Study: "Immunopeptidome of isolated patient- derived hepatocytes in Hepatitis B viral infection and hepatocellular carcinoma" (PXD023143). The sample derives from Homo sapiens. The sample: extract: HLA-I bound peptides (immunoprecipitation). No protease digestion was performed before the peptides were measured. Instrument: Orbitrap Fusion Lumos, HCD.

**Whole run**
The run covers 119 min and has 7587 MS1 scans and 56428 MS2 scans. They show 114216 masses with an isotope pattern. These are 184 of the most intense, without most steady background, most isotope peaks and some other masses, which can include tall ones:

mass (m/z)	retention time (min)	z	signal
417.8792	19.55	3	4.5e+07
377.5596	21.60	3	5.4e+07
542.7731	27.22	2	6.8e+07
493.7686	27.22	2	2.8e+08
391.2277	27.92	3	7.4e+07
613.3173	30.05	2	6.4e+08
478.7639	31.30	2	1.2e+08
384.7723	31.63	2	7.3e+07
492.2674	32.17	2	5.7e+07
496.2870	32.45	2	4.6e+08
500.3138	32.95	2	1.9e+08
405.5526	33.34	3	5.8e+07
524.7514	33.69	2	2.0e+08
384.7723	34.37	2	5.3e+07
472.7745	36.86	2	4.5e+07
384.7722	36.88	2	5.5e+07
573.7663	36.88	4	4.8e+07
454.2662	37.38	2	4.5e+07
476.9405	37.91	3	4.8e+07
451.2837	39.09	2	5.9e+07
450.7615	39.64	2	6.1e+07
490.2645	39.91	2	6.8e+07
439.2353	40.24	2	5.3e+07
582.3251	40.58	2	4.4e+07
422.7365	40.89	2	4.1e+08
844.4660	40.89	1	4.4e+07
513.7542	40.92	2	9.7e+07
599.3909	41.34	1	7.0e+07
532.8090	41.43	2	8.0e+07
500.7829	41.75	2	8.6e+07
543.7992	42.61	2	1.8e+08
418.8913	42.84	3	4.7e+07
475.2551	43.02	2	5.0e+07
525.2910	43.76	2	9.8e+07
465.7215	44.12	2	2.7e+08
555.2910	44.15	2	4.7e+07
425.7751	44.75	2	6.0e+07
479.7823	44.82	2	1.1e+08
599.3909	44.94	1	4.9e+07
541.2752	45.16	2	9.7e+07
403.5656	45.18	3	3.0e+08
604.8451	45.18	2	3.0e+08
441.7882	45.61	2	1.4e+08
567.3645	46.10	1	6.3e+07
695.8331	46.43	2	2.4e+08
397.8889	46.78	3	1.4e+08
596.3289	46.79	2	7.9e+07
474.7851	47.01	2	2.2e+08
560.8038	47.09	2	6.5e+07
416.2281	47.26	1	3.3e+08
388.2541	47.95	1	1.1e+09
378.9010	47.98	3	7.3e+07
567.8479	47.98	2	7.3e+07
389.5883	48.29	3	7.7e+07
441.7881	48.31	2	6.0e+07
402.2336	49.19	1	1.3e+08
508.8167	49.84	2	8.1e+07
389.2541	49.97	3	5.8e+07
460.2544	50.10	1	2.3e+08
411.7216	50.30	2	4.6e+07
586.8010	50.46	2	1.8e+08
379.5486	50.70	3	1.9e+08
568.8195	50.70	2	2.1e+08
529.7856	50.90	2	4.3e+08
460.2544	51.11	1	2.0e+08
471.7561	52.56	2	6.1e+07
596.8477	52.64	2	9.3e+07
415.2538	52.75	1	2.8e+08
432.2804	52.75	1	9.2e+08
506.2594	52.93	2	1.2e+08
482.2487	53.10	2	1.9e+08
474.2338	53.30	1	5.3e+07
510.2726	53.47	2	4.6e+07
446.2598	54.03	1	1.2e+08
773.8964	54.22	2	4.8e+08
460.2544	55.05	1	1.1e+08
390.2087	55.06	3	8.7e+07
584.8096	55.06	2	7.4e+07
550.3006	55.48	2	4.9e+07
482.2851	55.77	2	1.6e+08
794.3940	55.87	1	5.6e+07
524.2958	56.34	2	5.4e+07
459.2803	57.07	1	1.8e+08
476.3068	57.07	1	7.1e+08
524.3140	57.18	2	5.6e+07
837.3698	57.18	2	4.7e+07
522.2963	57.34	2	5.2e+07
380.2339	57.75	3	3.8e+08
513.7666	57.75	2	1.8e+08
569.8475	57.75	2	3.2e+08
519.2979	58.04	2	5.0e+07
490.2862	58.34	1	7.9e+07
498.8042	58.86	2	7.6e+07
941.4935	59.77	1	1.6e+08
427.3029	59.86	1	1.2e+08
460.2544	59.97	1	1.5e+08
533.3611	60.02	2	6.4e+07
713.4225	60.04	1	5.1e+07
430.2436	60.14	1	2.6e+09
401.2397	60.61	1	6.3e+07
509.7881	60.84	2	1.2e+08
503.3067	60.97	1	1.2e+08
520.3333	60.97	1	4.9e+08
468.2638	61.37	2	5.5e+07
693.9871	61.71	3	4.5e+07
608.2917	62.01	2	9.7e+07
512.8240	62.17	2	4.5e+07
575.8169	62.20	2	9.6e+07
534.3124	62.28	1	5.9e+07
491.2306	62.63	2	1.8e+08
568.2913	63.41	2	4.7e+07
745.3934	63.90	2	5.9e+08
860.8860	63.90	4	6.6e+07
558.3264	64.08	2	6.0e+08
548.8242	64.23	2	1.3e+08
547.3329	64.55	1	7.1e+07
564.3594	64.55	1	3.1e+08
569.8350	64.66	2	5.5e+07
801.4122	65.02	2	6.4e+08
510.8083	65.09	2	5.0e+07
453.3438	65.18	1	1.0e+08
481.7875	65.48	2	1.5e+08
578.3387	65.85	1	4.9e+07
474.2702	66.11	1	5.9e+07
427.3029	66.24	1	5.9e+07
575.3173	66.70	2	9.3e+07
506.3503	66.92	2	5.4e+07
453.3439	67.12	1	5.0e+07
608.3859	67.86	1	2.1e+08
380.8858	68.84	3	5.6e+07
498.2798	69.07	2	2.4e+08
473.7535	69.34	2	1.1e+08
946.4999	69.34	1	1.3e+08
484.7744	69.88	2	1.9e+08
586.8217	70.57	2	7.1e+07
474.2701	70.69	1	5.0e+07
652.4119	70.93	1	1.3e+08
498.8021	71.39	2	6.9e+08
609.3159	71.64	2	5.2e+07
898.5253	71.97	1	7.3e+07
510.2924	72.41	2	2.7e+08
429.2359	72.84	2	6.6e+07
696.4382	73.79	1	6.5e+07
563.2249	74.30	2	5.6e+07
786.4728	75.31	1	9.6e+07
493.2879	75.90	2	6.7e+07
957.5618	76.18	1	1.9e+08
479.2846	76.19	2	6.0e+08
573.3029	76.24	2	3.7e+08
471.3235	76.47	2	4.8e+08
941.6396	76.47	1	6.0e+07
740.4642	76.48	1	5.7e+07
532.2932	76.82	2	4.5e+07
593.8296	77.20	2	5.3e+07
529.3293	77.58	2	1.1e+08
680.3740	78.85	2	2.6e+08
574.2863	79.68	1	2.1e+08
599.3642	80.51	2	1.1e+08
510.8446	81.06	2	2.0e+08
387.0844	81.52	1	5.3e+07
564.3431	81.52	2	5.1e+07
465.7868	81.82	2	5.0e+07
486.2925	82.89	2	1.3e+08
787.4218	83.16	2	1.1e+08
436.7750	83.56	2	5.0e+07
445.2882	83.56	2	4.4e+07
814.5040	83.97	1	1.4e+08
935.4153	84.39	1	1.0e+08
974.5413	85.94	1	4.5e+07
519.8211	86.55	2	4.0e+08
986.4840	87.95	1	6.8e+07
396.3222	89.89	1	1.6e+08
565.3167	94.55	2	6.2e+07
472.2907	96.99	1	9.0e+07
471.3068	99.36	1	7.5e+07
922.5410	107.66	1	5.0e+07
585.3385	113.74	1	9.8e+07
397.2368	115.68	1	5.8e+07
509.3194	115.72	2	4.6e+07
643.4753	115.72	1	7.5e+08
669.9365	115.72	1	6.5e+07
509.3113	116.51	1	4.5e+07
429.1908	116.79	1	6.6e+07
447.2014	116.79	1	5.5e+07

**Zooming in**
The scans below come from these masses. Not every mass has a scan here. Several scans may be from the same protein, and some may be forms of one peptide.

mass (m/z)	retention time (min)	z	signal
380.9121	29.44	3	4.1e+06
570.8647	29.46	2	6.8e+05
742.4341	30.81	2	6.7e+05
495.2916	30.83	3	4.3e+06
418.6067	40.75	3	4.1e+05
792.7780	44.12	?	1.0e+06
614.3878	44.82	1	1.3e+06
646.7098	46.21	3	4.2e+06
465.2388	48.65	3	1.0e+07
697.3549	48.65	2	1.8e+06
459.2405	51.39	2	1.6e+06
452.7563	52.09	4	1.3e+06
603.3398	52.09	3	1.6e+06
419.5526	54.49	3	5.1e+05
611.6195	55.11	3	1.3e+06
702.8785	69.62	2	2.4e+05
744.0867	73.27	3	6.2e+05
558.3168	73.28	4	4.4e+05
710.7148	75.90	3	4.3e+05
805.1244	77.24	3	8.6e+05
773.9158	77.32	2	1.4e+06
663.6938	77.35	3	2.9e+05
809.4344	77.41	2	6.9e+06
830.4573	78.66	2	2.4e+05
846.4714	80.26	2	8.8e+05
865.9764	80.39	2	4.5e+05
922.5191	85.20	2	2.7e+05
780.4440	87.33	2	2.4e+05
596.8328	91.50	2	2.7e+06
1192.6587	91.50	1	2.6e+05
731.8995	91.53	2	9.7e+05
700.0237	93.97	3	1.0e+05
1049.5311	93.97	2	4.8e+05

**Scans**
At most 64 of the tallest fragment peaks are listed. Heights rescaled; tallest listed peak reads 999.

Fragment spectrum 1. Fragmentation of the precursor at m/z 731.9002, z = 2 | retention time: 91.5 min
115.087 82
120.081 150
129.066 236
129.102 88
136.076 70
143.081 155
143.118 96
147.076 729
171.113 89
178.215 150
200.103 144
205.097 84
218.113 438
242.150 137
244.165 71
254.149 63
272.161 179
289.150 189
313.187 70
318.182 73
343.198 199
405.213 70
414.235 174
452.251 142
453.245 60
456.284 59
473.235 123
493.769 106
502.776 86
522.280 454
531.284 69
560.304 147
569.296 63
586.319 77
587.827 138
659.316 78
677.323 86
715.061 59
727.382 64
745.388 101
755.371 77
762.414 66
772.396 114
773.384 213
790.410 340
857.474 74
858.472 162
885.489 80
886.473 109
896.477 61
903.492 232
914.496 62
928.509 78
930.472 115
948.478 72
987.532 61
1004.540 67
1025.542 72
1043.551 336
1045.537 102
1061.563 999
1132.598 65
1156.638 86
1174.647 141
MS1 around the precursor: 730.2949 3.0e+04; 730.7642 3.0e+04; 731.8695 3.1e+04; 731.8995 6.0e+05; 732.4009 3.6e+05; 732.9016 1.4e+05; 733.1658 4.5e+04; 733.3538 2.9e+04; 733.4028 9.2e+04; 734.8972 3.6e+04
Labelled peaks: 115.09 (int. AA-CO), 120.08 (Imm-F), 129.07 (y2-H2O), 143.08 (int. AA), 143.12 (int. GI-CO), 147.08 (y2), 171.11 (int. GI), 200.10 (y3-H2O), 205.10 (b2), 218.11 (y3), 242.15 (int. GLA), 254.15 (int. ITG-H2O), 272.16 (int. ITG), 289.15 (y4), 313.19 (int. GLAA), 318.18 (b3), 343.20 (int. TGLA), 405.21 (b4), 560.30 (y7), 659.32 (b7-H2O), 677.32 (b7), 762.41 (a8), 772.40 (b8-H2O), 773.38 (b8-NH3), 790.41 (b8), 885.49 (b9-H2O), 886.47 (b9-NH3), 903.49 (b9), 1004.54 (b10), 1043.55 (b11-H2O), 1061.56 (b11), 1156.64 (b12-H2O), 1174.65 (b12)
Potential peptides: {"FGISTGNLITGLAAGA": 0.99}

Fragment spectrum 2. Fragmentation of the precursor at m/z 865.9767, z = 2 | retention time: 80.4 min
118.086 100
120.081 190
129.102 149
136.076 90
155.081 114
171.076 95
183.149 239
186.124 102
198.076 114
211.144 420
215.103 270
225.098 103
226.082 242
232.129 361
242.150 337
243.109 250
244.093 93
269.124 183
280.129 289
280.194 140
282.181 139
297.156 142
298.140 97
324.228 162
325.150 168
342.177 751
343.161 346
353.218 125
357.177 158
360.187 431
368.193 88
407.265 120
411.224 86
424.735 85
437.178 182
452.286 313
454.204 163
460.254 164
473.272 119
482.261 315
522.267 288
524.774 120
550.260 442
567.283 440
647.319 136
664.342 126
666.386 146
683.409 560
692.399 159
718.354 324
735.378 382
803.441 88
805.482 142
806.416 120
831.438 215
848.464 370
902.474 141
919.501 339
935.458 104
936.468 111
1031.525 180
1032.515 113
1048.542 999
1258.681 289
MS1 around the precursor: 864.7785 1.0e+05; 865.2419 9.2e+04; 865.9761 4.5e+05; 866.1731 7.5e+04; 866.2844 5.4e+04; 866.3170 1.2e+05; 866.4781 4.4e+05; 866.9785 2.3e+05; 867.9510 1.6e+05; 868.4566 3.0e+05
Labelled peaks: 118.09 (y1), 155.08 (int. GP), 183.15 (int. PL-CO), 211.14 (int. PL), 215.10 (y2-NH3), 232.13 (y2), 242.15 (b3), 243.11 (int. QN), 269.12 (int. PGN), 280.13 (int. AEP-H2O), 282.18 (int. PAL), 298.14 (int. AEP), 324.23 (int. PLI), 342.18 (y3-H2O), 343.16 (y3-NH3), 353.22 (int. PALA), 360.19 (y3), 411.22 (int. LAEP), 452.29 (int. PLIQ), 473.27 (y4), 482.26 (int. PALAE), 550.26 (b7-NH3), 567.28 (b7), 647.32 (b8-NH3), 664.34 (b8), 666.39 (y6-NH3), 683.41 (y6), 718.35 (b9-NH3), 735.38 (b9), 831.44 (b10-NH3), 848.46 (b10), 902.47 (b11-NH3), 919.50 (b11), 1031.53 (b12-NH3), 1048.54 (b12), 1258.68 (b14)
Potential peptides: {"IAGGPGNPALAEPLIQNV": 0.99}

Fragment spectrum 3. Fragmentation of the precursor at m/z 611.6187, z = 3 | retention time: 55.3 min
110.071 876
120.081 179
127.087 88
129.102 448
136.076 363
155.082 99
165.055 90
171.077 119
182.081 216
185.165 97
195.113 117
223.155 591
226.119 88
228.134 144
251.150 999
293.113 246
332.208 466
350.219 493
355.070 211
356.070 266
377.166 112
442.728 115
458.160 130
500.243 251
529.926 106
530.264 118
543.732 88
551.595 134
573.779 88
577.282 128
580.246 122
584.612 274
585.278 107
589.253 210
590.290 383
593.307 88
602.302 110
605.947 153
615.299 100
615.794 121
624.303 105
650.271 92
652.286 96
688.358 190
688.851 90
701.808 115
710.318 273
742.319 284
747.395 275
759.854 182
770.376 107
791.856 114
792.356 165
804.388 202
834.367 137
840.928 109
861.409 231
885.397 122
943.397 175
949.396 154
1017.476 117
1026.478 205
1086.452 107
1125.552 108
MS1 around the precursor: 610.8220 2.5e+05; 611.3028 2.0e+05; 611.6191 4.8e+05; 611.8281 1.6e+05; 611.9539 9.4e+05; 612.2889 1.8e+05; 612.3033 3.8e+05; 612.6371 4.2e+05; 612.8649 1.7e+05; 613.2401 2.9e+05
Labelled peaks: 110.07 (Imm-H), 120.08 (Imm-F), 136.08 (Imm-Y), 182.08 (y1), 223.16 (a2), 251.15 (b2), 293.11 (y2-H2O), 332.21 (b3-H2O), 350.22 (b3), 442.73 (b7^2), 458.16 (y3), 500.24 (b8^2), 543.73 (y8^2), 573.78 (b9^2), 590.29 (precursor-CH4SO^3), 605.95 (precursor-NH3^3), 615.30 (b10-H2O^2), 615.79 (b10-NH3^2), 624.30 (b10^2), 650.27 (int. PWNHD), 710.32 (y11-CH4SO^2), 742.32 (y11^2), 747.40 (b6), 759.85 (y12-CH4SO^2), 770.38 (y6-CH4SO), 791.86 (y12^2), 792.36 (y12^2 iso1), 834.37 (y6), 885.40 (y7-CH4SO), 949.40 (y7), 1086.45 (y8)
Potential peptides: {"HLVPWNHDFTKM(+15.99)EY": 0.99}

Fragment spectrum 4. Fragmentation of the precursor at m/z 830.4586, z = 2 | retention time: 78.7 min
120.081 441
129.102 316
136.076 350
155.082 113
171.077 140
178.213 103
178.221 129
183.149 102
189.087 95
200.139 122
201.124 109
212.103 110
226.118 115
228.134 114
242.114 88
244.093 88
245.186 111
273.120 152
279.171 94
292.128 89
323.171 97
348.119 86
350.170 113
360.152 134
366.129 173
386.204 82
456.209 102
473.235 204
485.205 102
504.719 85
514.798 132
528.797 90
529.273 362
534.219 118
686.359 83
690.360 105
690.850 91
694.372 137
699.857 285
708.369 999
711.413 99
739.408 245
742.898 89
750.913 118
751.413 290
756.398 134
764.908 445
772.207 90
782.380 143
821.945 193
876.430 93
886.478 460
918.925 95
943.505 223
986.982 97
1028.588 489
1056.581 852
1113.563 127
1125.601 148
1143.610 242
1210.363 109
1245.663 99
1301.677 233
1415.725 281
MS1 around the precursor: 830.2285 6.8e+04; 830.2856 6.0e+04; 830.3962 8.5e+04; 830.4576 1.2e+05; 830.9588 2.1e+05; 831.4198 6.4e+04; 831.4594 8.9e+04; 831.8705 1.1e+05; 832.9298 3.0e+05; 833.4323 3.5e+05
Labelled peaks: 120.08 (Imm-F), 171.08 (int. ST-H2O), 189.09 (int. ST), 200.14 (int. NL-CO), 201.12 (int. IS), 228.13 (int. NL), 245.19 (y2), 273.12 (int. TGN), 360.15 (int. STGN), 386.20 (int. TGNL), 528.80 (b9^2), 529.27 (b4), 699.86 (b13-NH3^2), 708.37 (b13^2), 711.41 (a6), 739.41 (b6), 756.40 (b14-NH3^2), 764.91 (b14^2), 821.95 (precursor-NH3^2), 886.48 (b7), 943.51 (b8), 1028.59 (a9), 1056.58 (b9), 1125.60 (b10-H2O), 1143.61 (b10), 1301.68 (b12), 1415.73 (b13)
Potential peptides: {"DRKEPLFGISTGNLI": 0.99}

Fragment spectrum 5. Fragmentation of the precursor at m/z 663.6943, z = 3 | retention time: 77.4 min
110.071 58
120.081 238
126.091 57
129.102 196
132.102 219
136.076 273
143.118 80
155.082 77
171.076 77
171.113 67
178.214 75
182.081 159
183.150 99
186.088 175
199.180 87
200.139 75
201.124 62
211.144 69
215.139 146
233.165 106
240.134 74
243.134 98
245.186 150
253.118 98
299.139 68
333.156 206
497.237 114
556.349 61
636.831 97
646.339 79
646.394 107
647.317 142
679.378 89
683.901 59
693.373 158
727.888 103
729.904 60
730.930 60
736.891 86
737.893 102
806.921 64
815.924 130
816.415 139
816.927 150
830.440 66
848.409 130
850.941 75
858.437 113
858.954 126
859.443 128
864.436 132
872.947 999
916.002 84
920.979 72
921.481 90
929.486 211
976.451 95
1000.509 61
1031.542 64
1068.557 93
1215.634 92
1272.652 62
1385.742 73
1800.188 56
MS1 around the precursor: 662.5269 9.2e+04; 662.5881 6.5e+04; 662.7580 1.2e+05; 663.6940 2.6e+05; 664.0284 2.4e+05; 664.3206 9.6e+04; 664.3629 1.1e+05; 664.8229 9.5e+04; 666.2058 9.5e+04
Against scan 4, this peptide measures about 329.16 Da heavier. Recurring here: scan 4's y2. Moved by the same mass: that scan's b4 to 858.44 (b7 here), b6 to 1068.56 (b9 here), b7 to 1215.63 (b10 here), b8 to 1272.65 (b11 here), b9 to 1385.74 (b12 here).
Labelled peaks: 120.08 (Imm-F), 132.10 (y1), 143.12 (int. GI-CO), 171.11 (int. GI), 183.15 (int. PL-CO), 201.12 (int. IS), 211.14 (int. PL), 215.14 (a2), 243.13 (b2), 245.19 (y2), 636.83 (b11^2), 693.37 (b12^2), 727.89 (b13-H2O^2), 736.89 (b13^2), 806.92 (b15-H2O^2), 815.92 (b15^2), 830.44 (a7), 858.44 (b7), 864.44 (b16-NH3^2), 872.95 (b16^2), 920.98 (b17-NH3^2), 921.48 (b17-NH3^2 iso1), 929.49 (b17^2), 1068.56 (b9), 1215.63 (b10), 1272.65 (b11), 1385.74 (b12)
Potential peptides: {"LESDRKEPLFGISTGNLI": 0.99}

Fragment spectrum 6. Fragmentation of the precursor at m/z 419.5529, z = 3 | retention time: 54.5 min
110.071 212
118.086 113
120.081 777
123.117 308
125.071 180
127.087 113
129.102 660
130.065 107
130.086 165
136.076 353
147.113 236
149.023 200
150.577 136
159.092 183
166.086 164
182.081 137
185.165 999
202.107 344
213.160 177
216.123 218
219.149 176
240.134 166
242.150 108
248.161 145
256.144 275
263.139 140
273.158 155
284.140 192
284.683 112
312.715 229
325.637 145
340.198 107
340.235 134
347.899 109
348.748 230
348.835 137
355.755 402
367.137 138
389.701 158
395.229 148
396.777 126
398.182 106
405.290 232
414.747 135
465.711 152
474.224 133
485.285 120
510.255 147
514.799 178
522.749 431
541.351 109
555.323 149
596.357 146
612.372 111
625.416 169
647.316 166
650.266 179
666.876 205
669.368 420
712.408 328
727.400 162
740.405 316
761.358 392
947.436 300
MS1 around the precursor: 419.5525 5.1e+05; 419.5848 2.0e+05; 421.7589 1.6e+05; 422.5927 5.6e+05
Labelled peaks: 110.07 (Imm-H), 120.08 (Imm-F), 129.10 (y1-H2O), 130.09 (y1-NH3), 147.11 (y1), 159.09 (Imm-W), 185.17 (a2), 213.16 (b2), 248.16 (y2), 348.84 (y8^3), 367.14 (int. NHD), 395.23 (y3), 398.18 (int. PWN), 465.71 (y7-NH3^2), 474.22 (y7^2), 510.26 (y4), 522.75 (y8^2), 647.32 (y5), 650.27 (int. PWNHD), 761.36 (y6), 947.44 (y7)
Potential peptides: {"LVPWNHDFTK": 0.99}

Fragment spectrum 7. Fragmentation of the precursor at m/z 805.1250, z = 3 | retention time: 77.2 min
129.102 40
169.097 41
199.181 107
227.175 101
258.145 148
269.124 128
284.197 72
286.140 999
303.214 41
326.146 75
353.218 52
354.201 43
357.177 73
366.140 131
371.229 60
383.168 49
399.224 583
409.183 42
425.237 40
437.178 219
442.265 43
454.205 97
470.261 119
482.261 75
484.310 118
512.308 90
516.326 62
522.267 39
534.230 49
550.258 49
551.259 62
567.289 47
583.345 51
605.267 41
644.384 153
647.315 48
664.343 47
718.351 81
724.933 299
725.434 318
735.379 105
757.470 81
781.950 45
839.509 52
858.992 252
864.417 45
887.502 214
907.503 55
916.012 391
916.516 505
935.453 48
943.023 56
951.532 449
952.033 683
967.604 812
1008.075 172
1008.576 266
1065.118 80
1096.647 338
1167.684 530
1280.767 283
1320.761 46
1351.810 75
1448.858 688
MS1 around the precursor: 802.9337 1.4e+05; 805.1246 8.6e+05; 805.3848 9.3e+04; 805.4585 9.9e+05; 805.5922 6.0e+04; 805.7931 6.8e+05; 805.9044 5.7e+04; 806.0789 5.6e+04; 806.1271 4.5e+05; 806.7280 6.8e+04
Labelled peaks: 129.10 (y1-H2O), 169.10 (int. PA), 199.18 (int. IL-CO), 227.18 (int. IL), 258.15 (a3), 269.12 (int. PGN), 284.20 (int. GIL), 286.14 (b3), 303.21 (y2), 326.15 (int. GPGN), 353.22 (int. PALA), 371.23 (a4), 399.22 (b4), 482.26 (int. PALAE), 484.31 (y8^2), 512.31 (b5), 516.33 (y4), 583.35 (b6), 644.38 (y5), 724.93 (y13^2), 725.43 (y13^2 iso1), 757.47 (y6), 781.95 (y14^2), 858.99 (y16^2), 887.50 (y17^2), 907.50 (y18-NH3^2), 916.01 (y18^2), 916.52 (y18^2 iso1), 943.02 (y19-NH3^2), 951.53 (y19^2), 952.03 (y19^2 iso1), 967.60 (y8), 1008.08 (y20^2), 1008.58 (y20^2 iso1), 1096.65 (y9), 1167.68 (y10), 1280.77 (y11), 1351.81 (y12), 1448.86 (y13)
Potential peptides: {"DGILIAGGPGNPALAEPLIQNVRK": 0.99}

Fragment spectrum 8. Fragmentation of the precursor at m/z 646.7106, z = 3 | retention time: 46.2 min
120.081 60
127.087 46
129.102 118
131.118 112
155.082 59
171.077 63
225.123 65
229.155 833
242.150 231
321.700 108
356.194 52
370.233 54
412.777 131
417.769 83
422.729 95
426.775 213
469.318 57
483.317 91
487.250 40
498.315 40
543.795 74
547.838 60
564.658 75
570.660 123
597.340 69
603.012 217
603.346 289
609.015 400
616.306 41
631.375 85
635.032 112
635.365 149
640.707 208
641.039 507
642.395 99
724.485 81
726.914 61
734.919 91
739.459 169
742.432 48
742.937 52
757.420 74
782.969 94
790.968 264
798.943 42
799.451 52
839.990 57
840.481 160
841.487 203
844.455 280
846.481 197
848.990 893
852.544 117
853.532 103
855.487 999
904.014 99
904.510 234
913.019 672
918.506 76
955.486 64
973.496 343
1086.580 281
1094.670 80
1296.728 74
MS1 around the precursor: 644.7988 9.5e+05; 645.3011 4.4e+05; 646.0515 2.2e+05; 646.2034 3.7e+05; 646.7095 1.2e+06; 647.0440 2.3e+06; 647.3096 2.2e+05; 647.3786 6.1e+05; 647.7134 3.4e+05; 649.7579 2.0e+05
Labelled peaks: 225.12 (b2-NH3), 229.16 (y2), 242.15 (b2), 321.70 (y5^2), 356.19 (b3), 370.23 (b6^2), 417.77 (b7-H2O^2), 422.73 (y7^2), 426.78 (b7^2), 483.32 (b8^2), 487.25 (y8^2), 498.32 (int. NVRK), 543.80 (y9^2), 547.84 (b9^2), 609.02 (y15^3), 640.71 (precursor-H2O^3), 641.04 (precursor-NH3^3), 642.40 (y5), 726.91 (b12^2), 739.46 (b6), 742.43 (y12^2), 742.94 (y12^2 iso1), 757.42 (y6), 782.97 (y13-H2O^2), 790.97 (b13^2), 839.99 (y14-H2O^2), 840.48 (y14-NH3^2), 844.46 (y7), 846.48 (b14-H2O^2), 848.99 (y14^2), 852.54 (b7), 855.49 (b14^2), 904.01 (b15^2), 904.51 (y15-NH3^2), 913.02 (y15^2), 955.49 (y8-H2O), 973.50 (y8), 1086.58 (y9), 1094.67 (b9), 1296.73 (b11)
Potential peptides: {"IQNVRKILESDRKEPL": 0.99}

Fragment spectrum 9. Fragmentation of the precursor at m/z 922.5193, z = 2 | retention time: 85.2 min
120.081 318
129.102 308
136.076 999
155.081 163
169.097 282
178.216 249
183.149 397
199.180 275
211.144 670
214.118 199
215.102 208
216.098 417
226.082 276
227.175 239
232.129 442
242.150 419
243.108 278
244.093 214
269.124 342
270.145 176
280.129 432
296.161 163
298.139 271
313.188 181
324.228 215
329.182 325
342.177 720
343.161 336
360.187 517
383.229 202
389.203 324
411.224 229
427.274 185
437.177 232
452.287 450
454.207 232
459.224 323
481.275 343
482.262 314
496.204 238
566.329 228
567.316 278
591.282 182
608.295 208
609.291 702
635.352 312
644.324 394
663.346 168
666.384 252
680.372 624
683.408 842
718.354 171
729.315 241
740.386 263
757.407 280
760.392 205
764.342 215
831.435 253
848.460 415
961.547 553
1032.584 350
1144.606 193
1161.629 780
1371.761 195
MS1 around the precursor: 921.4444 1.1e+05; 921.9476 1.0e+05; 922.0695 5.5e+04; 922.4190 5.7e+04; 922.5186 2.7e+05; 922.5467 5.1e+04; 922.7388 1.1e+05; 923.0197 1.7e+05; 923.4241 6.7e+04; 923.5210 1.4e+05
Against scan 2, this peptide measures about 113.09 Da heavier. Shared peaks include that scan's y2, y3 and y6. Moved by the same mass: that scan's b7 to 680.37 (b8 here), b9 to 848.46 (b10 here), b10 to 961.55 (b11 here), b11 to 1032.58 (b12 here), b12 to 1161.63 (b13 here).
Labelled peaks: 199.18 (a2), 214.12 (y2-H2O), 215.10 (y2-NH3), 227.18 (b2), 232.13 (y2), 242.15 (int. IAG), 269.12 (int. PGN), 280.13 (int. AEP-H2O), 298.14 (int. AEP), 324.23 (int. PLI), 342.18 (y3-H2O), 343.16 (y3-NH3), 360.19 (y3), 411.22 (int. LAEP), 452.29 (int. PLIQ), 482.26 (int. PALAE), 566.33 (b7), 663.35 (b8-NH3), 666.38 (y6-NH3), 680.37 (b8), 683.41 (y6), 760.39 (b9-NH3), 831.44 (b10-NH3), 848.46 (b10), 961.55 (b11), 1032.58 (b12), 1144.61 (b13-NH3), 1161.63 (b13), 1371.76 (b15)
Potential peptides: {"LIAGGPGNPALAEPLIQNV": 0.99}

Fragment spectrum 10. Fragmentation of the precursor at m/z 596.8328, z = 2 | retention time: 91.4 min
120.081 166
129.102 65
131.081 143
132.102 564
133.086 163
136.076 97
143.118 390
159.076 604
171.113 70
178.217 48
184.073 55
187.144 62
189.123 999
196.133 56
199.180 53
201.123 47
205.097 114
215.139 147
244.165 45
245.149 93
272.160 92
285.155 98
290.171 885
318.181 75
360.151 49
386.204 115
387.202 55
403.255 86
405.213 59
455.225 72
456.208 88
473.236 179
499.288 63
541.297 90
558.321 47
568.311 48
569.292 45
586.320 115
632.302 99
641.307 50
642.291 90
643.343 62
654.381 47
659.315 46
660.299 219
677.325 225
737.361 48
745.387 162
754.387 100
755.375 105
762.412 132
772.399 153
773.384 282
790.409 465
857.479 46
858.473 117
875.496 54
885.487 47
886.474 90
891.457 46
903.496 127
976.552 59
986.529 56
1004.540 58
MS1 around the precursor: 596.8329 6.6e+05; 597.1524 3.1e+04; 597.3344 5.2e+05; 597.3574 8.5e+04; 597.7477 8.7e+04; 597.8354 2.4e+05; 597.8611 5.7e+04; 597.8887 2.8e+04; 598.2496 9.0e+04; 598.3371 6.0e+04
Compared with scan 1, this peptide measures about 270.13 Da lighter. The peaks in common include scan 1's b2, b3, b4, b7, b8, b9 and b10. Moved by the same mass: scan 1's y7 to 290.17 (y3 here).
Labelled peaks: 120.08 (Imm-F), 131.08 (int. TG-CO), 132.10 (y1), 159.08 (int. TG), 171.11 (y2-H2O), 187.14 (int. IT-CO), 189.12 (y2), 201.12 (int. IS), 205.10 (b2), 215.14 (int. IT), 272.16 (y3-H2O), 285.16 (int. GNL), 290.17 (y3), 318.18 (b3), 360.15 (int. STGN), 386.20 (int. TGNL), 387.20 (b4-H2O), 403.26 (y4), 405.21 (b4), 659.32 (b7-H2O), 660.30 (b7-NH3), 677.33 (b7), 762.41 (a8), 772.40 (b8-H2O), 773.38 (b8-NH3), 790.41 (b8), 857.48 (y9-H2O), 875.50 (a9), 885.49 (b9-H2O), 886.47 (b9-NH3), 903.50 (b9), 976.55 (a10), 986.53 (b10-H2O), 1004.54 (b10)
Potential peptides: {"FGISTGNLITGL": 0.99}

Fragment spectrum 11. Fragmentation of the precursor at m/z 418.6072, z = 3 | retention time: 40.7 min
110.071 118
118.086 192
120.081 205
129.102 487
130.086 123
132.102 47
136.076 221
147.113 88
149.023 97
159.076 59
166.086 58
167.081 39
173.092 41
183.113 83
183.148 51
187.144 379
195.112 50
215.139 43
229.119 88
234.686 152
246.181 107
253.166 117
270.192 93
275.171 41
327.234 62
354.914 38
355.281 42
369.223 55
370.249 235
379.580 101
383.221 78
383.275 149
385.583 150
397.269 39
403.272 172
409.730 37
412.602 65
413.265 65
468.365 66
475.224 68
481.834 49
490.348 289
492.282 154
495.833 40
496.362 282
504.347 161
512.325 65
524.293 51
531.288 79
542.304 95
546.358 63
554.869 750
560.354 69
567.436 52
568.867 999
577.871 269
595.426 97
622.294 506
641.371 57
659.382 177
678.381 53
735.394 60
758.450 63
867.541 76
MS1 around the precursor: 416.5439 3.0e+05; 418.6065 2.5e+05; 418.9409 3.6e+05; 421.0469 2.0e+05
Labelled peaks: 118.09 (y1), 229.12 (y2-H2O), 253.17 (b2-NH3), 270.19 (b2), 355.28 (a3), 383.28 (b3), 412.60 (precursor-H2O^3), 413.27 (int. KRGA), 468.37 (a4), 495.83 (b9-NH3^2), 496.36 (b4), 504.35 (b9^2), 531.29 (y5), 560.35 (b10-NH3^2), 567.44 (a5), 568.87 (b10^2), 595.43 (b5), 641.37 (y6-H2O), 659.38 (y6), 758.45 (y7)
Potential peptides: {"IRLLVKRGAEV": 0.99}

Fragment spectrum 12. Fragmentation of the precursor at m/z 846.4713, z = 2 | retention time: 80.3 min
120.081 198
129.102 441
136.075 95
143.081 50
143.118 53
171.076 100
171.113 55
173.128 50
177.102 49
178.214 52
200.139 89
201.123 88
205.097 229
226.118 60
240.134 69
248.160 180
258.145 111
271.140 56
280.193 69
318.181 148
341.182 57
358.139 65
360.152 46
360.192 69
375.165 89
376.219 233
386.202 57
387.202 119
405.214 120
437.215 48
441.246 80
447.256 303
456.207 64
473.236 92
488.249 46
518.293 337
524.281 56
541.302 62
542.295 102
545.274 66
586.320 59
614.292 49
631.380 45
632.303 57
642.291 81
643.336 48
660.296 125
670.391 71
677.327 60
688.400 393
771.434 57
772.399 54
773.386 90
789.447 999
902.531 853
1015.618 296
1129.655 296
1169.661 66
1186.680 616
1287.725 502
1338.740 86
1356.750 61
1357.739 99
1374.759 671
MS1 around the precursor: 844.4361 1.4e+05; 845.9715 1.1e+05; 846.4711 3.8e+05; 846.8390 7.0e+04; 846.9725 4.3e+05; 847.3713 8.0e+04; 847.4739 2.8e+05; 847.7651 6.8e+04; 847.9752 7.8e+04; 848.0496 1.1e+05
Relative to scan 1, the neutral mass is about 229.14 Da heavier. The peaks in common include scan 1's b2, b3, b4 and b7. Moved by the same mass: scan 1's y2 to 376.22 (y4 here), y3 to 447.26 (y5 here), y4 to 518.29 (y6 here), y7 to 789.45 (y9 here).
Labelled peaks: 120.08 (Imm-F), 143.08 (int. AA), 143.12 (int. GI-CO), 171.11 (int. GI), 173.13 (int. IS-CO), 177.10 (a2), 200.14 (int. AK), 201.12 (int. IS), 205.10 (b2), 240.13 (int. GIS-H2O), 248.16 (y2), 258.15 (int. GIS), 271.14 (int. AAGA), 318.18 (b3), 360.15 (int. STGN), 376.22 (y4), 386.20 (int. TGNL), 387.20 (b4-H2O), 405.21 (b4), 447.26 (y5), 488.25 (b5-H2O), 518.29 (y6), 545.27 (b6-H2O), 631.38 (y7), 660.30 (b7-NH3), 670.39 (y8-H2O), 677.33 (b7), 688.40 (y8), 771.43 (y9-H2O), 772.40 (b8-H2O), 773.39 (b8-NH3), 789.45 (y9), 902.53 (y10), 1015.62 (y11), 1129.66 (y12), 1169.66 (y13-NH3), 1186.68 (y13), 1287.73 (y14), 1356.75 (y15-H2O), 1357.74 (y15-NH3), 1374.76 (y15)
Potential peptides: {"FGISTGNLITGLAAGAKT": 0.99}

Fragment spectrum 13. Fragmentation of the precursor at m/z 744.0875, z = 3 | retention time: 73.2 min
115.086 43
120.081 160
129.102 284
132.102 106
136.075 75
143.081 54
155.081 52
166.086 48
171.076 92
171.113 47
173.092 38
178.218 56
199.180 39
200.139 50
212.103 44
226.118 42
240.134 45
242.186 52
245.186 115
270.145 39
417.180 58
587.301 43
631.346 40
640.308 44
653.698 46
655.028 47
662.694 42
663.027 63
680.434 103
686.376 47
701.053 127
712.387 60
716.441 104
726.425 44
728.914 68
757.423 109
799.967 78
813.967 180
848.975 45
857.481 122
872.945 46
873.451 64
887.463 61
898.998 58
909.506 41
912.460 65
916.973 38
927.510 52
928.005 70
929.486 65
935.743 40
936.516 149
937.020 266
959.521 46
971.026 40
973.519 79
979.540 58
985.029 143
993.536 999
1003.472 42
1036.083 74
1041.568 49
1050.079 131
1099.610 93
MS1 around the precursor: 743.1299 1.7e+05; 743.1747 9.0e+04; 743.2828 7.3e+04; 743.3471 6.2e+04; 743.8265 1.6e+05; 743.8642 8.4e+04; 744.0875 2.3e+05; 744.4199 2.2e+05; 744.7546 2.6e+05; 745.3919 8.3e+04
Against scan 5, the neutral mass is about 241.18 Da heavier. Recurring here: that scan's y1 and y2. Shifted by that mass, divided by the ion's charge: scan 5's b7 to 1099.61 (b9 here), b11^2 to 757.42 (b13^2 here), b12^2 to 813.97 (b14^2 here), b13^2 to 857.48 (b15^2 here), b15^2 to 936.52 (b17^2 here).
Labelled peaks: 120.08 (Imm-F), 132.10 (y1), 171.11 (int. GI), 242.19 (b2), 245.19 (y2), 587.30 (y6-NH3), 686.38 (b6), 728.91 (b12^2), 757.42 (b13^2), 813.97 (b14^2), 848.98 (b15-NH3^2), 857.48 (b15^2), 899.00 (b16-H2O^2), 927.51 (b17-H2O^2), 928.01 (b17-NH3^2), 929.49 (y17-H2O^2), 936.52 (b17^2), 937.02 (b17^2 iso1), 985.03 (b18-NH3^2), 993.54 (b18^2), 1041.57 (b19-NH3^2), 1050.08 (b19^2), 1099.61 (b9)
Potential peptides: {"KILESDRKEPLFGISTGNLI": 0.99}

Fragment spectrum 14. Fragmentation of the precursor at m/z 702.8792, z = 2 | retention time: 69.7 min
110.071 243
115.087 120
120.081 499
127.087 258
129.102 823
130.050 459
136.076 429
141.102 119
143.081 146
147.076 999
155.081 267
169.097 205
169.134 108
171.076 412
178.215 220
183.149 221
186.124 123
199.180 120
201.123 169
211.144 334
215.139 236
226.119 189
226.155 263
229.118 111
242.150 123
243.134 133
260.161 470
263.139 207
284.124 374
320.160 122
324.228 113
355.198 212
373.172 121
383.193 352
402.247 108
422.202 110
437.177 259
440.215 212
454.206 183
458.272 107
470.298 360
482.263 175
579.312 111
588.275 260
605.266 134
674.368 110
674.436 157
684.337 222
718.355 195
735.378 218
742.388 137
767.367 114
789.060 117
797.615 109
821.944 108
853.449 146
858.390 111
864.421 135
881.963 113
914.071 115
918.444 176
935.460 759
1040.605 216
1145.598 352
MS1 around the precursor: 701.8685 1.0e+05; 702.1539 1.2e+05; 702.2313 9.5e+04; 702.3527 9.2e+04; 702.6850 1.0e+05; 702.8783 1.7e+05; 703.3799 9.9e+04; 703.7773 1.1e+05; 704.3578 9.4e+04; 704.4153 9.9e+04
Labelled peaks: 130.05 (y1-NH3), 147.08 (y1), 242.15 (y2-H2O), 243.13 (y2-NH3), 260.16 (y2), 324.23 (int. PLI), 437.18 (b6-NH3), 454.21 (b6), 470.30 (y4), 482.26 (int. PALAE), 579.31 (int. PALAEP), 605.27 (b8-NH3), 718.36 (b9-NH3), 735.38 (b9), 935.46 (b11), 1145.60 (b13)
Potential peptides: {"AGGPGNPALAEPLIQ": 0.90}

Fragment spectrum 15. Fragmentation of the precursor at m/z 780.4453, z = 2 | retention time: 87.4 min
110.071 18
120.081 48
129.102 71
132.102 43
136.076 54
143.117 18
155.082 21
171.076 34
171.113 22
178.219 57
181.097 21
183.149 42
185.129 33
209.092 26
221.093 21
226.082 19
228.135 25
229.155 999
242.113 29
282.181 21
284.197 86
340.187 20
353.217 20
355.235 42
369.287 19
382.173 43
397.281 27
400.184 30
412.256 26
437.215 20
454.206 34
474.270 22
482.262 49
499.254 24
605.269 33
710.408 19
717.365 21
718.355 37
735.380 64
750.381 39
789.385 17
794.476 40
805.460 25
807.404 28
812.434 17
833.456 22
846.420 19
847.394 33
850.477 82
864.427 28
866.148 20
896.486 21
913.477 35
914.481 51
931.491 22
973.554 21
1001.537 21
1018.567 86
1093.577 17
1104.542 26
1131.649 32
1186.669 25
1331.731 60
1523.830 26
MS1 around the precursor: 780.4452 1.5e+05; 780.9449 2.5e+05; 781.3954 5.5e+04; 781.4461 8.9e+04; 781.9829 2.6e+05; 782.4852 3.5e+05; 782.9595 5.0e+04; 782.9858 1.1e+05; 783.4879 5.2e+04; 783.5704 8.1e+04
Labelled peaks: 132.10 (y1), 143.12 (a2), 155.08 (int. GP), 171.11 (b2), 185.13 (int. IA), 229.16 (y2), 282.18 (int. PAL), 284.20 (b3), 340.19 (y3-H2O), 353.22 (int. PALA), 355.24 (int. LIAG), 369.29 (a4), 397.28 (b4), 437.22 (int. PGNPA), 482.26 (int. PALAE), 710.41 (y7), 833.46 (b10-NH3), 850.48 (b10), 1001.54 (b12-NH3), 1018.57 (b12), 1131.65 (b13), 1331.73 (b15)
Potential peptides: {"GILIAGGPGNPALAEPL": 0.99}

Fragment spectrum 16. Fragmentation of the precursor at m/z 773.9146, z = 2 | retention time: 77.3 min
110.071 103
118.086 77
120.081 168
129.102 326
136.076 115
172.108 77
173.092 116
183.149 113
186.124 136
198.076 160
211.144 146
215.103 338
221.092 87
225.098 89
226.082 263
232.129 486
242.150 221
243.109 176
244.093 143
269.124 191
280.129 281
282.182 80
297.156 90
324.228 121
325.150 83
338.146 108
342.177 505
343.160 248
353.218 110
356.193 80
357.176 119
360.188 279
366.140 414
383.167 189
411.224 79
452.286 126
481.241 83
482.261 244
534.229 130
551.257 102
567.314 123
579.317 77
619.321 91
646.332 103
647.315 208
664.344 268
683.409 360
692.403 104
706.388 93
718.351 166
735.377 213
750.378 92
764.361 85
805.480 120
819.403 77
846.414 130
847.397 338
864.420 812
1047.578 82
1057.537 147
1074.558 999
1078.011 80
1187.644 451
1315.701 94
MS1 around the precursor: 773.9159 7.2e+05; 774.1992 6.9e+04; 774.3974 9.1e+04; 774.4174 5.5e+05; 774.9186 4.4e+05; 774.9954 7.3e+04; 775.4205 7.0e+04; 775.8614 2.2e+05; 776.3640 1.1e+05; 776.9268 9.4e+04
Against scan 2, the neutral mass is about 184.12 Da lighter. Recurring here: scan 2's y1, y2, y3 and y6. Moved by the same mass: that scan's b7 to 383.17 (b5 here), b9 to 551.26 (b7 here), b10 to 664.34 (b8 here), b11 to 735.38 (b9 here), b12 to 864.42 (b10 here).
Labelled peaks: 118.09 (y1), 183.15 (int. PL-CO), 211.14 (int. PL), 215.10 (y2-NH3), 232.13 (y2), 242.15 (int. IQ), 243.11 (int. QN), 269.12 (b4), 282.18 (int. PAL), 324.23 (int. PLI), 342.18 (y3-H2O), 343.16 (y3-NH3), 353.22 (int. PALA), 356.19 (int. IQN), 360.19 (y3), 366.14 (b5-NH3), 383.17 (b5), 411.22 (int. LAEP), 452.29 (int. PLIQ), 482.26 (int. PALAE), 534.23 (b7-NH3), 551.26 (b7), 579.32 (int. PALAEP), 646.33 (b8-H2O), 647.32 (b8-NH3), 664.34 (b8), 683.41 (y6), 718.35 (b9-NH3), 735.38 (b9), 846.41 (b10-H2O), 847.40 (b10-NH3), 864.42 (b10), 1057.54 (b12-NH3), 1074.56 (b12), 1187.64 (b13), 1315.70 (b14)
Potential peptides: {"GGPGNPALAEPLIQNV": 0.99}

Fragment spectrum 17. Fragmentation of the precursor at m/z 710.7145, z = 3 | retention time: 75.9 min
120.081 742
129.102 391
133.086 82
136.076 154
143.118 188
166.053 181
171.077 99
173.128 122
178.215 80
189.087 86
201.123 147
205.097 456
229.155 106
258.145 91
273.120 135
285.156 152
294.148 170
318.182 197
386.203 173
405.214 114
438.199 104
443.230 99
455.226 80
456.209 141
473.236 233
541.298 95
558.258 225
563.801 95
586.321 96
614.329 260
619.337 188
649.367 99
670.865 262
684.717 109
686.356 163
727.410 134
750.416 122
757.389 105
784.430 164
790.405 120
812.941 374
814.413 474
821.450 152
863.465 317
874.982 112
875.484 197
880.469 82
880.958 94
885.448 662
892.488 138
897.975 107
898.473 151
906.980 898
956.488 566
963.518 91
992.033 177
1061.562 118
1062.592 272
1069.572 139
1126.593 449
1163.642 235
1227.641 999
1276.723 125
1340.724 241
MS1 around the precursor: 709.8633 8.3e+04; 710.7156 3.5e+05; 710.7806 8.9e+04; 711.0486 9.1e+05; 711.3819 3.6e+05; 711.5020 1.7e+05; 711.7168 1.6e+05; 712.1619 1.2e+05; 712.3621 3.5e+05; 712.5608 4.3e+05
Against scan 12, this peptide measures about 438.19 Da heavier. Shared peaks include scan 12's b2, b3 and b4. Moved by the same mass: that scan's y2 to 686.36 (y5 here), y4 to 814.41 (y7 here), y5 to 885.45 (y8 here), y6 to 956.49 (y9 here), y7 to 1069.57 (y10 here).
Labelled peaks: 120.08 (Imm-F), 136.08 (Imm-Y), 166.05 (y1), 171.08 (int. ST-H2O), 173.13 (int. IS-CO), 189.09 (int. ST), 201.12 (int. IS), 205.10 (b2), 258.15 (int. GIS), 273.12 (int. TGN), 285.16 (int. GNL), 294.15 (y2), 318.18 (b3), 386.20 (int. TGNL), 405.21 (b4), 443.23 (y8^2), 558.26 (y4), 563.80 (y11^2), 614.33 (y12^2), 670.87 (y13^2), 686.36 (y5), 727.41 (y14^2), 750.42 (y7-CH4SO), 757.39 (y6), 784.43 (y15^2), 790.41 (b8), 812.94 (y16^2), 814.41 (y7), 821.45 (y8-CH4SO), 863.47 (y17^2), 874.98 (y18-CH4SO^2), 875.48 (y18-CH4SO^2 iso1), 885.45 (y8), 892.49 (y9-CH4SO), 897.98 (y18-H2O^2), 898.47 (y18-NH3^2), 906.98 (y18^2), 956.49 (y9), 963.52 (y19^2), 992.03 (y20^2), 1061.56 (b11), 1062.59 (y11-CH4SO), 1069.57 (y10), 1126.59 (y11), 1163.64 (y12-CH4SO), 1227.64 (y12), 1276.72 (y13-CH4SO), 1340.72 (y13)
Potential peptides: {"FGISTGNLITGLAAGAKTYKM(+15.99)": 0.99}

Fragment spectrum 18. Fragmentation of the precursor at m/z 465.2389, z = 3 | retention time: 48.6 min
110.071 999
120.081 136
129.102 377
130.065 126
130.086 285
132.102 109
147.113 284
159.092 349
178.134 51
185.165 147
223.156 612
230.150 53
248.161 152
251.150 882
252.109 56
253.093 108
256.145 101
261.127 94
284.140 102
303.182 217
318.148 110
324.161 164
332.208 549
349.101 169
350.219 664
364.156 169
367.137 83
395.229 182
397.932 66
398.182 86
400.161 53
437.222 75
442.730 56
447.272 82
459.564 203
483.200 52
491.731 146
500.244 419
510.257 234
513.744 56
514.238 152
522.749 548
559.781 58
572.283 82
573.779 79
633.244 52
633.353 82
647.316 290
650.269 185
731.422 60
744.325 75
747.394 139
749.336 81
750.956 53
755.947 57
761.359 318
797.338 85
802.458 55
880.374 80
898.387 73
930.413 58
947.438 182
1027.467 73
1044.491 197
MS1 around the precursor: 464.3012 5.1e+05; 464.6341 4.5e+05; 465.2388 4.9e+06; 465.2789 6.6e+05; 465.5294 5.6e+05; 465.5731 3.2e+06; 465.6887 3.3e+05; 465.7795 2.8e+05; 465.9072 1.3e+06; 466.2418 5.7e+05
Relative to scan 6, the neutral mass is about 137.06 Da heavier. Recurring here: scan 6's y1, y2, y3, y4, y5, y6, y7 and y8^2. Shifted by that mass: that scan's b2 to 350.22 (b3 here).
Labelled peaks: 110.07 (Imm-H), 120.08 (Imm-F), 129.10 (y1-H2O), 130.09 (y1-NH3), 147.11 (y1), 159.09 (Imm-W), 223.16 (a2), 230.15 (y2-H2O), 248.16 (y2), 251.15 (b2), 252.11 (int. NH), 253.09 (int. HD), 256.15 (int. PW-CO), 284.14 (int. PW), 324.16 (y5^2), 332.21 (b3-H2O), 350.22 (b3), 367.14 (int. NHD), 395.23 (y3), 398.18 (int. PWN), 400.16 (int. HDF), 442.73 (b7^2), 447.27 (b4), 459.56 (precursor-NH3^3), 491.73 (b8-NH3^2), 500.24 (b8^2), 510.26 (y4), 513.74 (y8-H2O^2), 514.24 (y8-NH3^2), 522.75 (y8^2), 572.28 (y9^2), 573.78 (b9^2), 633.35 (b5), 647.32 (y5), 650.27 (int. PWNHD), 744.33 (y6-NH3), 747.39 (b6), 761.36 (y6), 797.34 (int. PWNHDF), 930.41 (y7-NH3), 947.44 (y7), 1027.47 (y8-NH3), 1044.49 (y8)
Potential peptides: {"HLVPWNHDFTK": 0.99}

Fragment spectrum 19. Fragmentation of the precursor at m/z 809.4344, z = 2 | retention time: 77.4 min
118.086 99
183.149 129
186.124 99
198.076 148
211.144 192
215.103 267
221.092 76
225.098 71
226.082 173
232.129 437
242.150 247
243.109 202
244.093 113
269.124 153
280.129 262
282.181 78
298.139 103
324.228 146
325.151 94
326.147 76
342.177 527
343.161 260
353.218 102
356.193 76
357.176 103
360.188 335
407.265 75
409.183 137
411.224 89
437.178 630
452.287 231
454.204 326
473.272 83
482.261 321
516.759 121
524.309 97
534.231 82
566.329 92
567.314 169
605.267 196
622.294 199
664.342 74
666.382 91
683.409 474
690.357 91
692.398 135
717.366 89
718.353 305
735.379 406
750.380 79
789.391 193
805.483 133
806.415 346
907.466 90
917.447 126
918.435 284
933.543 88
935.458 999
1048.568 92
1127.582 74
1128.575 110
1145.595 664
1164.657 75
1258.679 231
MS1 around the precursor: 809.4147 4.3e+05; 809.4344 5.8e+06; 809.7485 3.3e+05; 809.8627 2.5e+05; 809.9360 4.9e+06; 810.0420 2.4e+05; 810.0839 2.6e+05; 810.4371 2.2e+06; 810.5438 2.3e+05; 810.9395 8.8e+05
Compared with scan 16, this peptide measures about 71.04 Da heavier. Recurring here: that scan's y1, y2, y3 and y6. Shifted by that mass: scan 16's b5 to 454.20 (b6 here), b7 to 622.29 (b8 here), b8 to 735.38 (b9 here), b9 to 806.42 (b10 here), b10 to 935.46 (b11 here).
Labelled peaks: 118.09 (y1), 183.15 (int. PL-CO), 211.14 (int. PL), 215.10 (y2-NH3), 232.13 (y2), 242.15 (int. IQ), 243.11 (int. QN), 269.12 (int. PGN), 280.13 (int. AEP-H2O), 282.18 (int. PAL), 298.14 (int. AEP), 324.23 (int. PLI), 326.15 (int. GPGN), 342.18 (y3-H2O), 343.16 (y3-NH3), 353.22 (int. PALA), 356.19 (int. IQN), 360.19 (y3), 411.22 (int. LAEP), 437.18 (b6-NH3), 452.29 (int. PLIQ), 454.20 (b6), 473.27 (y4), 482.26 (int. PALAE), 534.23 (b7-NH3), 566.33 (int. PLIQN), 605.27 (b8-NH3), 622.29 (b8), 666.38 (y6-NH3), 683.41 (y6), 717.37 (b9-H2O), 718.35 (b9-NH3), 735.38 (b9), 789.39 (b10-NH3), 806.42 (b10), 907.47 (a11), 917.45 (b11-H2O), 918.44 (b11-NH3), 935.46 (b11), 1127.58 (b13-H2O), 1128.58 (b13-NH3), 1145.60 (b13), 1164.66 (y11), 1258.68 (b14)
Potential peptides: {"AGGPGNPALAEPLIQNV": 0.99}

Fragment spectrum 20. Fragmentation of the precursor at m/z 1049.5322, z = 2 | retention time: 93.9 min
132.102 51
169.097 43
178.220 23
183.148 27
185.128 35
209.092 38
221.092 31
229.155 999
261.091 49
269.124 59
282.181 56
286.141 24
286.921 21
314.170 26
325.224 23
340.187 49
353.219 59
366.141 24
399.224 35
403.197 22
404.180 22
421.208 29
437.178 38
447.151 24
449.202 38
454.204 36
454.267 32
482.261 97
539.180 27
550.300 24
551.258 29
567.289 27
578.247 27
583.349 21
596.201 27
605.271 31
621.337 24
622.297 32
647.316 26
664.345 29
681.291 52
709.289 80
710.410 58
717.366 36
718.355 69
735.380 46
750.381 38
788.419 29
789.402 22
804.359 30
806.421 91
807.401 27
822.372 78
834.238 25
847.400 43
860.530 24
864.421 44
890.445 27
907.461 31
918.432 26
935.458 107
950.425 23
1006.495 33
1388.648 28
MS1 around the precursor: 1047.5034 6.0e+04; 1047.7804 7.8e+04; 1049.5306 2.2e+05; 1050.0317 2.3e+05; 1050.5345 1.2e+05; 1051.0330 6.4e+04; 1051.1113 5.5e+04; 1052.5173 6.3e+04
Relative to scan 15, the neutral mass is about 538.17 Da heavier. Shared peaks include scan 15's y1, y2 and y7. Shifted by that mass: that scan's b2 to 709.29 (b6 here), b3 to 822.37 (b7 here), b4 to 935.46 (b8 here), b10 to 1388.65 (b14 here).
Labelled peaks: 132.10 (y1), 169.10 (int. PA), 185.13 (int. IA), 229.16 (y2), 261.09 (b2), 269.12 (int. PGN), 282.18 (int. PAL), 286.14 (int. DGI), 314.17 (int. LAE), 340.19 (y3-H2O), 353.22 (int. PALA), 399.22 (int. DGIL), 449.20 (int. YDGI), 482.26 (int. PALAE), 539.18 (b4), 550.30 (int. PGNPAL), 596.20 (b5), 681.29 (a6), 709.29 (b6), 710.41 (y7), 804.36 (b7-H2O), 822.37 (b7), 907.46 (a8), 935.46 (b8), 1006.50 (b9), 1388.65 (b14)
Potential peptides: {"MEYDGILIAGGPGNPALAEPL": 0.99}

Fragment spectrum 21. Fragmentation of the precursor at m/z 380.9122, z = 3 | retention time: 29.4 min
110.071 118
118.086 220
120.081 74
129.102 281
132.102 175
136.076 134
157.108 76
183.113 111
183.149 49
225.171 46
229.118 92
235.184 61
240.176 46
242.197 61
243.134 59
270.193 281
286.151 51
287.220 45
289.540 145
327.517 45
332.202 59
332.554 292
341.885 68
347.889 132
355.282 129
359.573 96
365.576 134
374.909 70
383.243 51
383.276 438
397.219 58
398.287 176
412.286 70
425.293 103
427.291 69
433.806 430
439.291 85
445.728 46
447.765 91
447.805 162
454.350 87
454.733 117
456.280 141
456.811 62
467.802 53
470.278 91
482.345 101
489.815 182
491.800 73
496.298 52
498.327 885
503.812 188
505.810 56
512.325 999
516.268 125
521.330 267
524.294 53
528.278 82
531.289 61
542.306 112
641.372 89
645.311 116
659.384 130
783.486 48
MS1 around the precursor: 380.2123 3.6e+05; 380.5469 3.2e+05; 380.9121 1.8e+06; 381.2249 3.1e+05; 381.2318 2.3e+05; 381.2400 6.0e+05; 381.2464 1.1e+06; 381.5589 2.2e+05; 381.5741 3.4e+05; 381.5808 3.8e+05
Compared with scan 11, this peptide measures about 113.08 Da lighter. Recurring here: that scan's y1, y5 and y6. Shifted by that mass, divided by the ion's charge: that scan's b3 to 270.19 (b2 here), b4 to 383.28 (b3 here), b5 to 482.35 (b4 here), b9^2 to 447.81 (b8^2 here), b10^2 to 512.33 (b9^2 here).
Labelled peaks: 118.09 (y1), 229.12 (y2-H2O), 242.20 (a2), 270.19 (b2), 355.28 (a3), 374.91 (precursor-H2O^3), 383.28 (b3), 412.29 (b7^2), 439.29 (b8-NH3^2), 447.81 (b8^2), 454.35 (a4), 482.35 (b4), 503.81 (b9-NH3^2), 512.33 (b9^2), 531.29 (y5), 641.37 (y6-H2O), 659.38 (y6)
Potential peptides: {"RLLVKRGAEV": 0.99}

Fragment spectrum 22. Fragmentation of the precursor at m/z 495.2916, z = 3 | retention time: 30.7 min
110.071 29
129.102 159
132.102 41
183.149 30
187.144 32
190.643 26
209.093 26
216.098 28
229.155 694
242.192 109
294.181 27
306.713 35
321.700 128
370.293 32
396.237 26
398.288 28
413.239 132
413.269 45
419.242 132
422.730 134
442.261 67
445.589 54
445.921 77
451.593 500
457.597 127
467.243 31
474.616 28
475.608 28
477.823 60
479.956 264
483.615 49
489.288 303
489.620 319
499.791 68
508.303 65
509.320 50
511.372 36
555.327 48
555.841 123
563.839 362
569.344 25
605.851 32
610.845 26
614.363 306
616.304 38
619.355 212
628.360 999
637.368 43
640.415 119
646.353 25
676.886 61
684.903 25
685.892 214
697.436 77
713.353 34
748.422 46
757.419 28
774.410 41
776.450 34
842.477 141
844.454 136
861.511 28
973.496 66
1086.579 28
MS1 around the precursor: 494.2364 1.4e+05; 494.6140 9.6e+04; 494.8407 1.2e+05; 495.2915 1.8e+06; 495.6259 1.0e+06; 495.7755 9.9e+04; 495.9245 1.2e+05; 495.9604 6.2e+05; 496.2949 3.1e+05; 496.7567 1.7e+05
Against scan 8, this peptide measures about 454.26 Da lighter. Shared peaks include scan 8's y2, y5^2, y6, y7, y7^2, y8 and y9. Moved by the same mass, divided by the ion's charge: that scan's b7 to 398.29 (b3 here), b9 to 640.42 (b5 here), b11 to 842.48 (b7 here), b12^2 to 499.79 (b8^2 here), b13^2 to 563.84 (b9^2 here).
Labelled peaks: 132.10 (y1), 190.64 (b3-H2O^2), 229.16 (y2), 321.70 (y5^2), 370.29 (a3), 398.29 (b3), 422.73 (y7^2), 489.29 (precursor-H2O^3), 489.62 (precursor-NH3^3), 499.79 (b8^2), 511.37 (b4), 555.33 (b9-NH3^2), 563.84 (b9^2), 619.36 (b10-H2O^2), 628.36 (b10^2), 640.42 (b5), 676.89 (b11^2), 757.42 (y6), 842.48 (b7), 844.45 (y7), 973.50 (y8), 1086.58 (y9)
Potential peptides: {"RKILESDRKEPL": 0.99}

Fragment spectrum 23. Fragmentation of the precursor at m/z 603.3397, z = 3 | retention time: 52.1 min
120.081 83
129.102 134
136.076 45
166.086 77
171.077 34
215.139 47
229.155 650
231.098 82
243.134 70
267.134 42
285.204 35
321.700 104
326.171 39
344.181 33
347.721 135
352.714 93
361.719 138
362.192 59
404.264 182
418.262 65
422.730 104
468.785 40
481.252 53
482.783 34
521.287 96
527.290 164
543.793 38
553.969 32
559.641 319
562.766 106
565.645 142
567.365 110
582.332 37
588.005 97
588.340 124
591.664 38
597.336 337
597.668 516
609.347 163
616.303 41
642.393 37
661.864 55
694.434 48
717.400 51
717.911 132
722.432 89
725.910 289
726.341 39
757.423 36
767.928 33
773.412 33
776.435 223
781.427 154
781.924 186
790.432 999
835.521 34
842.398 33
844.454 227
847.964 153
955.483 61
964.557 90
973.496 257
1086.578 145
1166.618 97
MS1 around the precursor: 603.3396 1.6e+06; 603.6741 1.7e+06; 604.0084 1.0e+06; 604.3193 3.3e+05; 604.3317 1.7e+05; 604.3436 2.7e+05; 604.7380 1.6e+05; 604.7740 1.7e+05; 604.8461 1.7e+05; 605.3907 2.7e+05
Against scan 8, this peptide measures about 130.11 Da lighter. The peaks in common include scan 8's y5, y5^2, y6, y7, y7^2, y8, y9 and y9^2. Shifted by that mass, divided by the ion's charge: scan 8's b6 to 609.35 (b5 here), b7 to 722.43 (b6 here), b7^2 to 361.72 (b6^2 here), b8^2 to 418.26 (b7^2 here), b9 to 964.56 (b8 here).
Labelled peaks: 215.14 (int. LE-CO), 229.16 (y2), 243.13 (int. LE), 285.20 (int. RK), 321.70 (y5^2), 352.71 (b6-H2O^2), 361.72 (b6^2), 418.26 (b7^2), 422.73 (y7^2), 481.25 (b4), 482.78 (b8^2), 543.79 (y9^2), 597.34 (precursor-H2O^3), 597.67 (precursor-NH3^3), 609.35 (b5), 642.39 (y5), 661.86 (b11^2), 694.43 (a6), 717.40 (b12-NH3^2), 722.43 (b6), 725.91 (b12^2), 757.42 (y6), 781.43 (b13-H2O^2), 781.92 (b13-NH3^2), 790.43 (b13^2), 835.52 (b7), 844.45 (y7), 955.48 (y8-H2O), 964.56 (b8), 973.50 (y8), 1086.58 (y9), 1166.62 (b10)
Potential peptides: {"(-17.03)-QNVRKILESDRKEPL": 0.99}

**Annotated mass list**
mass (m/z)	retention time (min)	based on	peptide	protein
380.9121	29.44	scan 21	RLLVKRGAEV	CPS1
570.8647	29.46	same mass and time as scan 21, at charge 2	RLLVKRGAEV	CPS1
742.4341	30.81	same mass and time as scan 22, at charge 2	RKILESDRKEPL	CPS1
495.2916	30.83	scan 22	RKILESDRKEPL	CPS1
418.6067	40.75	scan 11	IRLLVKRGAEV	CPS1
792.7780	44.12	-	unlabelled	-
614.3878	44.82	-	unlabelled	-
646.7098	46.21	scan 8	IQNVRKILESDRKEPL	CPS1
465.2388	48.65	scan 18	HLVPWNHDFTK	CPS1
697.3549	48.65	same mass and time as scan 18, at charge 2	HLVPWNHDFTK	CPS1
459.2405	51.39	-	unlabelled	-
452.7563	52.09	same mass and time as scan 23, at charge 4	(-17.03)-QNVRKILESDRKEPL	CPS1
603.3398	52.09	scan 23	(-17.03)-QNVRKILESDRKEPL	CPS1
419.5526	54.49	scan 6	LVPWNHDFTK	CPS1
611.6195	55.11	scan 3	HLVPWNHDFTKM(+15.99)EY	CPS1
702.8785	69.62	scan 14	AGGPGNPALAEPLIQ	CPS1
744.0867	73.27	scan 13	KILESDRKEPLFGISTGNLI	CPS1
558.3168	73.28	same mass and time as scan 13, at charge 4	KILESDRKEPLFGISTGNLI	CPS1
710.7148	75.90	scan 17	FGISTGNLITGLAAGAKTYKM(+15.99)	CPS1
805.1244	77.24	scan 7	DGILIAGGPGNPALAEPLIQNVRK	CPS1
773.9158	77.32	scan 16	GGPGNPALAEPLIQNV	CPS1
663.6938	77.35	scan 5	LESDRKEPLFGISTGNLI	CPS1
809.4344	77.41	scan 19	AGGPGNPALAEPLIQNV	CPS1
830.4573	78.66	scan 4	DRKEPLFGISTGNLI	CPS1
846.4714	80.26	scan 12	FGISTGNLITGLAAGAKT	CPS1
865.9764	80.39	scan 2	IAGGPGNPALAEPLIQNV	CPS1
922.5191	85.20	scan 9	LIAGGPGNPALAEPLIQNV	CPS1
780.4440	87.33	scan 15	GILIAGGPGNPALAEPL	CPS1
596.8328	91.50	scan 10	FGISTGNLITGL	CPS1
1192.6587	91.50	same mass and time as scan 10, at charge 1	FGISTGNLITGL	CPS1
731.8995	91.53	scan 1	FGISTGNLITGLAAGA	CPS1
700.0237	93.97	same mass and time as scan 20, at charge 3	MEYDGILIAGGPGNPALAEPL	CPS1
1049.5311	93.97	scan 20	MEYDGILIAGGPGNPALAEPL	CPS1

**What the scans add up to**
- Scans 1, 2, 3, 4, 5, 6, 7, 8, 9, 10, 11, 12, 13, 14, 15, 16, 17, 18, 19, 20, 21, 22 and 23: 23 peptides of Carbamoyl-phosphate synthase [ammonia], mitochondrial (CPS1, P31327). These scans cover residues 232-311 of its 1500 residues.